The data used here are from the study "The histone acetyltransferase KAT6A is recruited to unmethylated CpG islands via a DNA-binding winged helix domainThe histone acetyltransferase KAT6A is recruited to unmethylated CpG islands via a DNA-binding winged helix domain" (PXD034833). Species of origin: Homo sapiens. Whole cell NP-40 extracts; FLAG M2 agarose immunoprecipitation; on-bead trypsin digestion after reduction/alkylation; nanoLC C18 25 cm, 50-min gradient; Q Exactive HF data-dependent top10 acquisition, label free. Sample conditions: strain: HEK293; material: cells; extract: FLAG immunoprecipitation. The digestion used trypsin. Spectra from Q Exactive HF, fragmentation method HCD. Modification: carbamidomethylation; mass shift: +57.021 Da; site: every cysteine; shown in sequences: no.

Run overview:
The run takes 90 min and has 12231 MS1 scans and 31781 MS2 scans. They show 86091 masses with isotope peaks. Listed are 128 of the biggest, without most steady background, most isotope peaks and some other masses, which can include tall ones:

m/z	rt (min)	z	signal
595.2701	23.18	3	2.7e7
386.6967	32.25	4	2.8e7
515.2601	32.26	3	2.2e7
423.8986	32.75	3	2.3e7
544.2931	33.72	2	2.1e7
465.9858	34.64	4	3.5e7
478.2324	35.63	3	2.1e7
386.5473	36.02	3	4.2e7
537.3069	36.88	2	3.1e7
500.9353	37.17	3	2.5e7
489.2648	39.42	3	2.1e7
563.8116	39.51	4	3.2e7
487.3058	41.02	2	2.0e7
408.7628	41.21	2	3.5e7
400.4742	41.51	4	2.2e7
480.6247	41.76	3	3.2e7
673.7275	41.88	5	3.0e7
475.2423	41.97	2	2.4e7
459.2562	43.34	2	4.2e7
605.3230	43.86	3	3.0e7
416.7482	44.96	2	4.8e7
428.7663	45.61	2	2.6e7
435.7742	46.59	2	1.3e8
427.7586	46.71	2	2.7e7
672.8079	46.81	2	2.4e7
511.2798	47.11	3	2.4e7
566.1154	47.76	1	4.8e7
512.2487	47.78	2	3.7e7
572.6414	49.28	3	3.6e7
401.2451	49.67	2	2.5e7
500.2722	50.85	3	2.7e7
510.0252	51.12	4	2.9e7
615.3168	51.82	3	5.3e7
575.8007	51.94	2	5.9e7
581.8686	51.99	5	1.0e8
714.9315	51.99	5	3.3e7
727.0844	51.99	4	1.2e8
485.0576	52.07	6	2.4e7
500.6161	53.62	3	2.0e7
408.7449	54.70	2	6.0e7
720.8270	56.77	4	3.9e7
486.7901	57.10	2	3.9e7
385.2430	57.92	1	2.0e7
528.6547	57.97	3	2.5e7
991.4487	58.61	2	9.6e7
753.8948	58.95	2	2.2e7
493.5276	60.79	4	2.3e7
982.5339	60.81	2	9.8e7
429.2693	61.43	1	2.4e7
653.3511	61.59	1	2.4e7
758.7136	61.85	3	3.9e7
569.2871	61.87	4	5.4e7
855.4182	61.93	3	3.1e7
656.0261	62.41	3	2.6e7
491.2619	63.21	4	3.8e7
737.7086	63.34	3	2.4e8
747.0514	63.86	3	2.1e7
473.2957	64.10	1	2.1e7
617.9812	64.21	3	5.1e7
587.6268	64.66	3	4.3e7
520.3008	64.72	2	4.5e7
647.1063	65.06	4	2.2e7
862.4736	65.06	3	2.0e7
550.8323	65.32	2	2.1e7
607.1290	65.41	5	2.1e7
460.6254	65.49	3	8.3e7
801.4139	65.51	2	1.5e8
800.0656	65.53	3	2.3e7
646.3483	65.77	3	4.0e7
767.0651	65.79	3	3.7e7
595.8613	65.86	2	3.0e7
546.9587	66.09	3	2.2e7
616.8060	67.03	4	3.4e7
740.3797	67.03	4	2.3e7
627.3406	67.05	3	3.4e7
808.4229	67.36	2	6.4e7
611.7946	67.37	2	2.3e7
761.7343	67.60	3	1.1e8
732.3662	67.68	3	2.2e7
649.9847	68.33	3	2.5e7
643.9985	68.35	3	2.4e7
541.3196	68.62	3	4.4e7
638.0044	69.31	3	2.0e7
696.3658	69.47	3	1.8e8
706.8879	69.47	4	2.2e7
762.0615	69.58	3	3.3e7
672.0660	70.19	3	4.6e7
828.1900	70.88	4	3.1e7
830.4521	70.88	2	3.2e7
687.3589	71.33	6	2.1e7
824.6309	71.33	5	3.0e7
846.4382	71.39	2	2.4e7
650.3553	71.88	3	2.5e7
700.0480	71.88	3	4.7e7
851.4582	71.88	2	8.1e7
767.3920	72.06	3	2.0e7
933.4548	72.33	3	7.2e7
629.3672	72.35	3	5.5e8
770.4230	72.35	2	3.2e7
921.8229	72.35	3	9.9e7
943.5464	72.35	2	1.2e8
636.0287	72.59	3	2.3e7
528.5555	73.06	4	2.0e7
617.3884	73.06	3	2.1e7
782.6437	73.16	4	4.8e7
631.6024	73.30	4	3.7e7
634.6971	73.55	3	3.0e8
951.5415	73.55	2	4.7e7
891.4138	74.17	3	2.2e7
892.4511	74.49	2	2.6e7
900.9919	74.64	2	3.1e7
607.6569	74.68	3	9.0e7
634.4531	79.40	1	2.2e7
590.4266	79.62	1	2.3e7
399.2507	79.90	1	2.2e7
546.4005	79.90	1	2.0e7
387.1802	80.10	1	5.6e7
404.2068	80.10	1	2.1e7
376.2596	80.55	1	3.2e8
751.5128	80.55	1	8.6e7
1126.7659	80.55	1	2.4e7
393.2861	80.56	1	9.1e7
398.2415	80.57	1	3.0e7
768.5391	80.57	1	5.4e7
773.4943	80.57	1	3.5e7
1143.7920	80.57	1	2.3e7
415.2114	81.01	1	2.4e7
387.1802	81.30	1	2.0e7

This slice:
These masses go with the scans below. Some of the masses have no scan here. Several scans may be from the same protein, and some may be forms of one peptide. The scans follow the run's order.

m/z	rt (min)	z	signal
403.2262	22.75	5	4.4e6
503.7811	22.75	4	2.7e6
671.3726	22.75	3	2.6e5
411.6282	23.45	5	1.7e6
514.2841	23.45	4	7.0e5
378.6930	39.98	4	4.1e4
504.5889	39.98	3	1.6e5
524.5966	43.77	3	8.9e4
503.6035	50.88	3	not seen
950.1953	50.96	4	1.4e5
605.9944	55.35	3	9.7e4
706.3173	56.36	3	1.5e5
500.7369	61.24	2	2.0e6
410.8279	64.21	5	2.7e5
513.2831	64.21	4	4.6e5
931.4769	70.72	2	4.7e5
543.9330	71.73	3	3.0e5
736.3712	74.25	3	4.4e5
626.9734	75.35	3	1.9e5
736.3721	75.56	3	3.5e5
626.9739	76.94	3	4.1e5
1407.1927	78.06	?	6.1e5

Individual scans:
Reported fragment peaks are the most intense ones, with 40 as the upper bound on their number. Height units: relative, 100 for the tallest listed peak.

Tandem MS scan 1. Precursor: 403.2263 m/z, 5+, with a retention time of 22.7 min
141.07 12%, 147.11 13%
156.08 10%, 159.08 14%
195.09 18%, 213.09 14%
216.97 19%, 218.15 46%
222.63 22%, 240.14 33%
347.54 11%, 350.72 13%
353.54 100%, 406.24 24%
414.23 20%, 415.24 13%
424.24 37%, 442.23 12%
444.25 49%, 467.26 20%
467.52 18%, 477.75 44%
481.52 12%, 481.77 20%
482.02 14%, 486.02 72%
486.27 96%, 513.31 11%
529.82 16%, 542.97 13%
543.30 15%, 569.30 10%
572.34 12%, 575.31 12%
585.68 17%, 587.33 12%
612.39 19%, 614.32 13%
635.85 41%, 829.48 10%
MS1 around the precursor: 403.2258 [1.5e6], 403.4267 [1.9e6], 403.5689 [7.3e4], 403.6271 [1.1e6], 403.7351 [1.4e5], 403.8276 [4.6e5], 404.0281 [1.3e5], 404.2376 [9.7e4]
Fragment annotation: 147.11 is y1 +K, 218.15 is y2 +A, 444.25 is y4 +PE, 222.63 is y4^2+, 572.34 is y5 +K, 350.72 is y6^2+ +K, 829.48 is y7 +E, 415.24 is y7^2+, 529.82 is y9^2+ +TK, 353.54 is y9^3+, 587.33 is y10^2+ +D, 635.85 is y11^2+ +P, 424.24 is y11^3+, 542.97 is y14^3+ +VEK, 585.68 is y15^3+ +K, 614.32 is b6, 477.75 is b9^2+ +KPD, 406.24 is y7-H2O^2+, 467.26 is b5-H2O, 213.09 is internal-PD, 414.23 is internal-GEKV, 442.23 is internal-KPDT
Sequence: AGEKVEKPDTKEKKPEAK
Est. probability: 99%

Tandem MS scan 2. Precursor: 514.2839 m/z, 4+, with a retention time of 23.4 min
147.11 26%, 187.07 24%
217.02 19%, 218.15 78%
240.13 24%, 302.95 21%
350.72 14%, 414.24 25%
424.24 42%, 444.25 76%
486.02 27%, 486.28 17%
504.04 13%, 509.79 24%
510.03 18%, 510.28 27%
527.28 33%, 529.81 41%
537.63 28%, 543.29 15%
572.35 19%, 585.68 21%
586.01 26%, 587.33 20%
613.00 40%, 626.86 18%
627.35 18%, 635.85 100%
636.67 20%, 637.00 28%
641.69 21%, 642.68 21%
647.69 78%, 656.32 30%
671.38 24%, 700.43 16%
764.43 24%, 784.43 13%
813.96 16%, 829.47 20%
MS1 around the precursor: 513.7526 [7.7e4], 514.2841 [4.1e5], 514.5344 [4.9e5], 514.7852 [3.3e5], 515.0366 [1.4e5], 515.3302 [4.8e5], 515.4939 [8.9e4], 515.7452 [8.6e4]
Relative to scan 1, the neutral mass is about 42.01 Da heavier. Shared peaks include that scan's y5, y6^2+, y7, y9^2+, y10^2+, y11^2+, y11^3+ and y15^3+. Shifted by that mass: scan 1's b6 to 656.32.
Fragment annotation: 147.11 is y1 +K, 218.15 is y2 +A, 444.25 is y4 +PE, 572.35 is y5 +K, 700.43 is y6 +K, 350.72 is y6^2+, 829.47 is y7 +E, 529.81 is y9^2+ +TK, 587.33 is y10^2+ +D, 635.85 is y11^2+ +P, 424.24 is y11^3+, 764.43 is y13^2+ +EK, 813.96 is y14^2+ +V, 585.68 is y15^3+ +K, 647.69 is y17^3+ +GE, 486.02 is y17^4+, 527.28 is b5, 656.32 is b6 +E, 784.43 is b7 +K, 537.63 is b14^3+, 613.00 is b16^3+ +PE, 636.67 is b17^3+ +A, 626.86 is y11-H2O^2+, 509.79 is prec-H2O^4+, 510.03 is prec-NH3^4+, 187.07 is internal-GE, 414.24 is internal-GEKV, 510.28 is prec-NH3^4+ 13C, 627.35 is y11-H2O^2+ 13C, 637.00 is b17^3+ 13C
Sequence: [Acetyl]-AGEKVEKPDTKEKKPEAK
Est. probability: 95%

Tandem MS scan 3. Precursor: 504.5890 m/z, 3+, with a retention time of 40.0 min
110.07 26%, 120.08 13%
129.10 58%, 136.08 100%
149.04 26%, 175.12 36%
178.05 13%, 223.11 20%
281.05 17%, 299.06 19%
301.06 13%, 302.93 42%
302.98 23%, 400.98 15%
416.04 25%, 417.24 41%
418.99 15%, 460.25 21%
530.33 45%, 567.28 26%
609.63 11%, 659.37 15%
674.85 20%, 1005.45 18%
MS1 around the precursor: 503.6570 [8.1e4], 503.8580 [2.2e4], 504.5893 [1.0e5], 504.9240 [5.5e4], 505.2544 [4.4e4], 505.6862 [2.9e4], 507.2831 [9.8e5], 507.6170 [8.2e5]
Fragment annotation: 175.12 is y1 +R, 417.24 is y3 +IE, 530.33 is y4 +L, 659.37 is y5 +E, 1005.45 is y8 +DAC, 567.28 is y9^2+ +K, 674.85 is y11^2+ +SK, 223.11 is a2, 136.08 is imm(Y)
Sequence: YSKKDACELIER
Est. probability: 99%

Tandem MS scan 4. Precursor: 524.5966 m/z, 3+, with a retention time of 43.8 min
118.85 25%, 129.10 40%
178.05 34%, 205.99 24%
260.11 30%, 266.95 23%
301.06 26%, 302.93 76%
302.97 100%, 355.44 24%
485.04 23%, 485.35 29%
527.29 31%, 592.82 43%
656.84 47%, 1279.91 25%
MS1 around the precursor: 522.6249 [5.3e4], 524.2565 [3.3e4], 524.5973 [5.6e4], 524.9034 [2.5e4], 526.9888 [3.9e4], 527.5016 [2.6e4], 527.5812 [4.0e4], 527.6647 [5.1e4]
Fragment annotation: 527.29 is y10^2+, 592.82 is y11^2+ +M, 656.84 is y12^2+ +Q, 260.11 is b2 +MQ
Sequence: MQQMELASGAPRPR
Est. probability: 60%

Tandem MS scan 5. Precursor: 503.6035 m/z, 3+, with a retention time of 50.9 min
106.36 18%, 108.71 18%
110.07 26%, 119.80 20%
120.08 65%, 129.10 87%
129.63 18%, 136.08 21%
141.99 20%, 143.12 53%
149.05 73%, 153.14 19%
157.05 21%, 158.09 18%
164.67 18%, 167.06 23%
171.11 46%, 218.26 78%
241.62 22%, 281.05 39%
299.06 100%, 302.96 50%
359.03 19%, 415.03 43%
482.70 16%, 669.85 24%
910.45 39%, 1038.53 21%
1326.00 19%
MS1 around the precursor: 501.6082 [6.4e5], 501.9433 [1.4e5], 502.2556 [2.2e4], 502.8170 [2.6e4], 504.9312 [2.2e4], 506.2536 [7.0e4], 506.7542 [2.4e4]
Fragment annotation: 910.45 is y8, 1038.53 is y9 +K, 669.85 is y13^2+, 171.11 is b2 +VA, 129.10 is y1-H2O, 143.12 is a2, 120.08 is imm(F)
Sequence: VASAAAKSALEEFSK
Est. probability: 60%

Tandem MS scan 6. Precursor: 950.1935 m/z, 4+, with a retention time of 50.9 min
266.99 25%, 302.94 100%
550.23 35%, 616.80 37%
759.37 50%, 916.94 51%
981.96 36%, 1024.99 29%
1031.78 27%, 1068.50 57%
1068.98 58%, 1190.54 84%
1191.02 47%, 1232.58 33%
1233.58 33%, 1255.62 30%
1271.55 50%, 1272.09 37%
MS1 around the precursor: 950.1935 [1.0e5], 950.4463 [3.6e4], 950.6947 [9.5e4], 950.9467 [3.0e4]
Fragment annotation: 1232.58 is y10, 616.80 is y10^2+, 759.37 is y13^2+ +SPT, 916.94 is y16^2+ +SEV, 1024.99 is y18^2+ +SE, 1068.50 is y19^2+ +S, 1271.55 is y22^2+ +YNE, 1255.62 is b11, 1233.58 is y10 13C
Sequence: LREPSLSTQNEYNESSESEVSPTPYKNDQTPNR as its M+1 isotope
Est. probability: 55%

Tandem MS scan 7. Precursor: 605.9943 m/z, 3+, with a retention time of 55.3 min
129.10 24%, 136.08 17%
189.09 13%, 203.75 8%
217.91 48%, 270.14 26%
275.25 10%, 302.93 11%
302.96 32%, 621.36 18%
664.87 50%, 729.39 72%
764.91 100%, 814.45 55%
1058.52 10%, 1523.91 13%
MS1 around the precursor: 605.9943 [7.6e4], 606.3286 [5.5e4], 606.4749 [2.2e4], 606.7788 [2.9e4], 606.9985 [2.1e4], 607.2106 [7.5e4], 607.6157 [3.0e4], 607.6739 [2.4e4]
Fragment annotation: 621.36 is y10^2+, 664.87 is y11^2+ +S, 729.39 is y12^2+ +E, 764.91 is y13^2+ +A, 814.45 is y14^2+ +V, 189.09 is b2 +ST, 270.14 is b3-H2O
Sequence: STVAESVSQQILRQNR
Est. probability: 90%

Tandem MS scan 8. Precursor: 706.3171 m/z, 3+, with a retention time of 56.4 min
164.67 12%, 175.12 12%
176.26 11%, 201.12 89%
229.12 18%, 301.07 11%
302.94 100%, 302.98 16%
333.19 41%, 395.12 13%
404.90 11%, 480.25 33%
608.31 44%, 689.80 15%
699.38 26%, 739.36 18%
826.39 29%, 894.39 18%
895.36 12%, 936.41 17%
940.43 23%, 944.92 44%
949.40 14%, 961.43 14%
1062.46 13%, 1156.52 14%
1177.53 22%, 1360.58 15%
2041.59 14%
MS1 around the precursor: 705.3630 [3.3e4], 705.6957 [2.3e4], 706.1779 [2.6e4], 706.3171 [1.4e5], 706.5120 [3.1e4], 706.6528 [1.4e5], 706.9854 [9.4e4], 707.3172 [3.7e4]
Fragment annotation: 175.12 is y1 +R, 333.19 is y3 +GT, 480.25 is y4 +F, 608.31 is y5 +Q, 739.36 is y6 +M, 826.39 is y7 +S, 940.43 is y8 +N, 1156.52 is y10 +TD, 894.39 is y15^2+, 944.92 is y16^2+ +T, 229.12 is b2 +DL, 961.43 is b8, 1177.53 is b10 +TD, 689.80 is b12^2+ +NS, 936.41 is y16-NH3^2+, 1360.58 is b12-H2O, 201.12 is a2
Sequence: DLTLRDSCTDNSMQFGTR
Est. probability: 99%

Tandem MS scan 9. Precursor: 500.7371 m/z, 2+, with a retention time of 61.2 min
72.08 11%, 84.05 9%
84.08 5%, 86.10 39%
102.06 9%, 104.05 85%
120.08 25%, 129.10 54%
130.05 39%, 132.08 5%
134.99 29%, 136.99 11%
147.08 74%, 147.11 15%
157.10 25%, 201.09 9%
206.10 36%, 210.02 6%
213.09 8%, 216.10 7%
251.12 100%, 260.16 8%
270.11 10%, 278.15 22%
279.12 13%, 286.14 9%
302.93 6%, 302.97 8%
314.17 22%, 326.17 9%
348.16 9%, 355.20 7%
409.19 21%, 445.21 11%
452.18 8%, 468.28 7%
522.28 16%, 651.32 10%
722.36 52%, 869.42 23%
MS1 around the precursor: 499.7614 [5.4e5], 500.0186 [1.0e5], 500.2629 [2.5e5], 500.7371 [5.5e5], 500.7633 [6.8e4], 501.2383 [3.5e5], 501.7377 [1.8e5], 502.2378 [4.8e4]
Fragment annotation: 147.11 is y1 +K, 278.15 is y2 +M, 409.19 is y3 +M, 522.28 is y4 +I, 651.32 is y5 +E, 722.36 is y6 +A, 869.42 is y7 +F, 279.12 is b2 +MF, 129.10 is y1-H2O, 251.12 is a2, 201.09 is internal-AE, 314.17 is internal-AEI, 348.16 is internal-FAE, 445.21 is internal-AEIM, 84.05 is imm(E-H2O), 84.08 is imm(K-NH3), 86.10 is imm(L/I), 102.06 is imm(E), 104.05 is imm(M), 120.08 is imm(F)
Sequence: MFAEIMMK
Est. probability: 99%

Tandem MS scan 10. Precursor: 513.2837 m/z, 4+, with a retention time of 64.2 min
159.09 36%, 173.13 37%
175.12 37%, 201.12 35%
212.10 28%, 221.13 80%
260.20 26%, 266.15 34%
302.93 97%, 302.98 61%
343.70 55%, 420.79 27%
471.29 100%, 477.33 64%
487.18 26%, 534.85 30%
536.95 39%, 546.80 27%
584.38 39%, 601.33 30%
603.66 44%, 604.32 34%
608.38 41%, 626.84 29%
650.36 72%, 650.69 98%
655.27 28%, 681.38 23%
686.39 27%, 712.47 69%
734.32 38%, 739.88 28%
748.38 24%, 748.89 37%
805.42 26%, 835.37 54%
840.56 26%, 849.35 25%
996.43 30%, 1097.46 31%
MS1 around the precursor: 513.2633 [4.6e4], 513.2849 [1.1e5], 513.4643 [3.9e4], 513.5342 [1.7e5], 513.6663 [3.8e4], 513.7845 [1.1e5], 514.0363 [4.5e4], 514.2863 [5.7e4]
Fragment annotation: 260.20 is y2 +IK, 471.29 is y4 +PN, 584.38 is y5 +L, 712.47 is y6 +K, 840.56 is y7 +K, 420.79 is y7^2+, 477.33 is y8^2+ +L, 534.85 is y9^2+ +D, 608.38 is y10^2+ +F, 601.33 is y14^3+, 650.36 is y15^3+ +F, 835.37 is b6, 1097.46 is b8 +FD, 221.13 is a2, 212.10 is internal-PN, 159.09 is imm(W), 650.69 is y15^3+ 13C
Sequence: TFREWDFDLKKLPNIK
Est. probability: 99%

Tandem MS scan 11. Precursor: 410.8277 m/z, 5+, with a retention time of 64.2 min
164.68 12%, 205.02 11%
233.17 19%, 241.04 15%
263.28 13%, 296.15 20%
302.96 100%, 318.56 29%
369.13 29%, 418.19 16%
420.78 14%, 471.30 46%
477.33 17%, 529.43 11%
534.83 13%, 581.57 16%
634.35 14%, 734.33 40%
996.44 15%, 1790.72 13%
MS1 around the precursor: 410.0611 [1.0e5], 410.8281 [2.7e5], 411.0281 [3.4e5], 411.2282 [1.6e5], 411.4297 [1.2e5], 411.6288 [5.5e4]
Same neutral mass as scan 10, in a different charge state and at about the same time. Shared peaks include that scan's y4, y7^2+ and y8^2+.
Fragment annotation: 471.30 is y4, 420.78 is y7^2+ +KKL, 477.33 is y8^2+ +L, 318.56 is y8^3+, 418.19 is b6^2+
Sequence: TFREWDFDLKKLPNIK
Est. probability: 90%

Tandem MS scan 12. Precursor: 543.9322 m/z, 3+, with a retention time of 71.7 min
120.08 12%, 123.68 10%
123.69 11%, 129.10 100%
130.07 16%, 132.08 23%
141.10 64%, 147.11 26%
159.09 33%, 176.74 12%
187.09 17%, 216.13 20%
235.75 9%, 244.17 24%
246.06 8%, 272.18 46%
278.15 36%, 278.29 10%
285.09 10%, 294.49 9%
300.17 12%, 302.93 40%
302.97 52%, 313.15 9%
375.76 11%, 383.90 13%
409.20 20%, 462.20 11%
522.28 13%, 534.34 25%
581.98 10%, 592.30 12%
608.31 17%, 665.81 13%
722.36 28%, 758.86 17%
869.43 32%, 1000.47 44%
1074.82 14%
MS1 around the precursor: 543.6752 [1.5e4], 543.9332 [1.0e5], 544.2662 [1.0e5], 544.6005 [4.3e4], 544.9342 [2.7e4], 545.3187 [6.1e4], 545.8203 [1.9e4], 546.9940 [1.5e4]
Compared with scan 9, the neutral mass is about 629.32 Da heavier. The peaks in common include scan 9's y1, y2, y3, y4, y6 and y7.
Fragment annotation: 147.11 is y1 +K, 278.15 is y2 +M, 409.20 is y3 +M, 522.28 is y4 +I, 722.36 is y6 +AE, 869.43 is y7 +F, 1000.47 is y8 +M, 608.31 is y10^2+ +SK, 665.81 is y11^2+ +D, 758.86 is y12^2+ +W, 300.17 is b2 +LW, 129.10 is y1-H2O, 272.18 is a2, 462.20 is internal-DSKM, 120.08 is imm(F), 159.09 is imm(W)
Sequence: LWDSKMFAEIMMK
Est. probability: 99%

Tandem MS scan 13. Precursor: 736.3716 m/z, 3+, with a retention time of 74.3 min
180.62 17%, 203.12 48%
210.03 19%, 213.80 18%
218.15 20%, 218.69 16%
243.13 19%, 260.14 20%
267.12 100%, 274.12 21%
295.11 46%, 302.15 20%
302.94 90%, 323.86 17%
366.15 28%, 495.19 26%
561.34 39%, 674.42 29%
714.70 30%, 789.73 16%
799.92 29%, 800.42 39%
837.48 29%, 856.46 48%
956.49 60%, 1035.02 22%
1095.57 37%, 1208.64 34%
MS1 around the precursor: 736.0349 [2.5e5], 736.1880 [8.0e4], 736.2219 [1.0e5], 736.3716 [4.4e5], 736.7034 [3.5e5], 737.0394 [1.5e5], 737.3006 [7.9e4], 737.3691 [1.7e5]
Fragment annotation: 218.15 is y2 +AK, 561.34 is y5 +SKQ, 674.42 is y6 +I, 837.48 is y7 +Y, 1095.57 is y9 +EE, 1208.64 is y10 +I, 799.92 is y13^2+ +MMK, 856.46 is y14^2+ +I, 956.49 is y16^2+ +AE, 295.11 is b2 +M[Oxidation]F, 366.15 is b3 +A, 495.19 is b4 +E, 302.15 is b3-CH4SO, 267.12 is a2, 714.70 is prec-CH4SO^3+, 243.13 is internal-EI, 260.14 is internal-MK, 800.42 is y13^2+ 13C
Sequence: M[Oxidation]FAEIMMKIEEYISKQAK as its M+1 isotope
Est. probability: 99%

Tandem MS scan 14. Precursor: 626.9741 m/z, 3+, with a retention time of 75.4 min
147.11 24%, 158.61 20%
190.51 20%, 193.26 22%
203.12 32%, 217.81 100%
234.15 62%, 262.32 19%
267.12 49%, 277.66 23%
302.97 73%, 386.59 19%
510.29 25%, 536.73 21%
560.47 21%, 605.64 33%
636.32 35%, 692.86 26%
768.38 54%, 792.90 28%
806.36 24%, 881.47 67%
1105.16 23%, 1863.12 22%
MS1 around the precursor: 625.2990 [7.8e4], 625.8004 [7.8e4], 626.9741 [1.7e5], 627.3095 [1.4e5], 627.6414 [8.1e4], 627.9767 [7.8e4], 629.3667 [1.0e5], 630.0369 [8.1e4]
Fragment annotation: 147.11 is y1 +K, 234.15 is y2 +S, 510.29 is y4 +YI, 768.38 is y6 +EE, 881.47 is y7 +I, 636.32 is y10^2+ +MMK, 692.86 is y11^2+ +I, 792.90 is y13^2+ +AE, 806.36 is b7-CH4SO, 267.12 is a2, 605.64 is prec-CH4SO^3+
Sequence: M[Oxidation]FAEIMMKIEEYISK
Est. probability: 99%

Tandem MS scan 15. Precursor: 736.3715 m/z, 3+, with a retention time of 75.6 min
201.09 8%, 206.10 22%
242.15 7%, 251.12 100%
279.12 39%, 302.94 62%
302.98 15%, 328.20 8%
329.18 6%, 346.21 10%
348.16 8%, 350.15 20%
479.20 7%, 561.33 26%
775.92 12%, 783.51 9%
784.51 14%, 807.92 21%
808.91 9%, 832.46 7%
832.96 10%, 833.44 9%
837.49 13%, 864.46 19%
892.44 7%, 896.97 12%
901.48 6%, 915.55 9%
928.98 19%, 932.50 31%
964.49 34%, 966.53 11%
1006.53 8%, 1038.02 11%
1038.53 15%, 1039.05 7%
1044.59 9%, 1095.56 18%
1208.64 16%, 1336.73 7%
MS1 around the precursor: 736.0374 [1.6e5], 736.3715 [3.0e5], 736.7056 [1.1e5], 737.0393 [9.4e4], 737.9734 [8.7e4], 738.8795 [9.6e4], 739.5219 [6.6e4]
Fragment annotation: 346.21 is y3 +QAK, 561.33 is y5 +SK, 837.49 is y7 +YI, 966.53 is y8 +E, 1095.56 is y9 +E, 1208.64 is y10 +I, 1336.73 is y11 +K, 807.92 is y13^2+ +M[Oxidation]M, 864.46 is y14^2+ +I, 928.98 is y15^2+ +E, 964.49 is y16^2+ +A, 1038.02 is y17^2+ +F, 279.12 is b2 +MF, 350.15 is b3 +A, 479.20 is b4 +E, 328.20 is y3-H2O, 329.18 is y3-NH3, 775.92 is y13-CH4SO^2+, 832.46 is y14-CH4SO^2+, 896.97 is y15-CH4SO^2+, 932.50 is y16-CH4SO^2+, 251.12 is a2, 201.09 is internal-AE, 348.16 is internal-FAE, 832.96 is y14-CH4SO^2+ 13C, 1038.53 is y17^2+ 13C
Sequence: MFAEIM[Oxidation]MKIEEYISKQAK as its M+1 isotope
Est. probability: 50%
Also possible: MFAEIMM[Oxidation]KIEEYISKQAK as its M+1 isotope (50%)

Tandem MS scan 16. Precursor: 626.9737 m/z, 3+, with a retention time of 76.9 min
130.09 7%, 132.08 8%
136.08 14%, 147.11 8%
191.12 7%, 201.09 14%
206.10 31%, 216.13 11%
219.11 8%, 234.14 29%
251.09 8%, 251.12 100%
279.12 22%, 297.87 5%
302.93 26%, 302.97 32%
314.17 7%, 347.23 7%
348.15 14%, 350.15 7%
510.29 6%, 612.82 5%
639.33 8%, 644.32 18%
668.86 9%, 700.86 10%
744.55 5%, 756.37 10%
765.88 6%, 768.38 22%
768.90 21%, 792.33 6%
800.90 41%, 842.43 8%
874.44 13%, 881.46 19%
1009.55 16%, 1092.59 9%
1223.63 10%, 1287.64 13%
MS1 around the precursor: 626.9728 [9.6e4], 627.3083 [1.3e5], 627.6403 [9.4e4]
Same precursor as scan 14, but 2 min later. A modification may sit on another residue here, which would move the fragments between the two sites. Shared peaks include that scan's y1, y2, y4, y6 and y7.
Fragment annotation: 147.11 is y1 +K, 234.14 is y2 +S, 347.23 is y3 +I, 510.29 is y4 +Y, 639.33 is y5 +E, 768.38 is y6 +E, 881.46 is y7 +I, 1009.55 is y8 +K, 1287.64 is y10 +MM[Oxidation], 644.32 is y10^2+, 700.86 is y11^2+ +I, 800.90 is y13^2+ +AE, 874.44 is y14^2+ +F, 279.12 is b2 +MF, 350.15 is b3 +A, 130.09 is y1-NH3, 216.13 is y2-H2O, 1092.59 is y9-CH4SO, 1223.63 is y10-CH4SO, 668.86 is y11-CH4SO^2+, 756.37 is y12-H2O^2+, 768.90 is y13-CH4SO^2+, 842.43 is y14-CH4SO^2+, 251.12 is a2, 191.12 is internal-FA-CO, 201.09 is internal-AE, 219.11 is internal-FA, 314.17 is internal-AEI, 348.15 is internal-FAE, 136.08 is imm(Y)
Sequence: MFAEIMM[Oxidation]KIEEYISK
Est. probability: 60%
Also possible: MFAEIM[Oxidation]MKIEEYISK (35%)

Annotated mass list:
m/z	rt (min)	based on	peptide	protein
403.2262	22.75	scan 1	AGEKVEKPDTKEKKPEAK	RPL6
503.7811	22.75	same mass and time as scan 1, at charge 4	AGEKVEKPDTKEKKPEAK	RPL6
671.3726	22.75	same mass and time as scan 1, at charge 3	AGEKVEKPDTKEKKPEAK	RPL6
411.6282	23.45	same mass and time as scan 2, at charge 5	[Acetyl]-AGEKVEKPDTKEKKPEAK	RPL6
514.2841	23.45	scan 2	[Acetyl]-AGEKVEKPDTKEKKPEAK	RPL6
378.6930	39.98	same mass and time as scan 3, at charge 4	YSKKDACELIER	TMA16
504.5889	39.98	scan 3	YSKKDACELIER	TMA16
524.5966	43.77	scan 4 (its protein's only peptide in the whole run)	MQQMELASGAPRPR (uncertain)	MICAL3, if the peptide is right (rests on one peptide)
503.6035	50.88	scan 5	VASAAAKSALEEFSK (uncertain)	SMARCC2, if the peptide is right
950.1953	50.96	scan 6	LREPSLSTQNEYNESSESEVSPTPYKNDQTPNR as its M+1 isotope (uncertain)	BNC2, if the peptide is right
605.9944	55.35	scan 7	STVAESVSQQILRQNR	RPS19BP1
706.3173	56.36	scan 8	DLTLRDSCTDNSMQFGTR	BNC2
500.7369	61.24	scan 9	MFAEIMMK	PRPF31
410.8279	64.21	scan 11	TFREWDFDLKKLPNIK	TMA16
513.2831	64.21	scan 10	TFREWDFDLKKLPNIK	TMA16
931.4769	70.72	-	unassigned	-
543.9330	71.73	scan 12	LWDSKMFAEIMMK	PRPF31
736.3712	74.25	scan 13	M[Oxidation]FAEIMMKIEEYISKQAK as its M+1 isotope	PRPF31
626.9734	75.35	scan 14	M[Oxidation]FAEIMMKIEEYISK	PRPF31
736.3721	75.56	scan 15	MFAEIM[Oxidation]MKIEEYISKQAK as its M+1 isotope (site uncertain)	PRPF31
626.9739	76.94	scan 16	MFAEIMM[Oxidation]KIEEYISK (site uncertain)	PRPF31
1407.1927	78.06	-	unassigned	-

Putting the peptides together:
- Scans 3, 10 and 11: 2 peptides of Translation machinery-associated protein 16 (TMA16, Q96EY4). These scans cover residues 69-80 and 142-157 of its 203 residues.
- Scans 9, 12, 13, 14, 15 and 16: 4 peptides of U4/U6 small nuclear ribonucleoprotein Prp31 (PRPF31, Q8WWY3). These scans cover residues 54-76 of its 499 residues.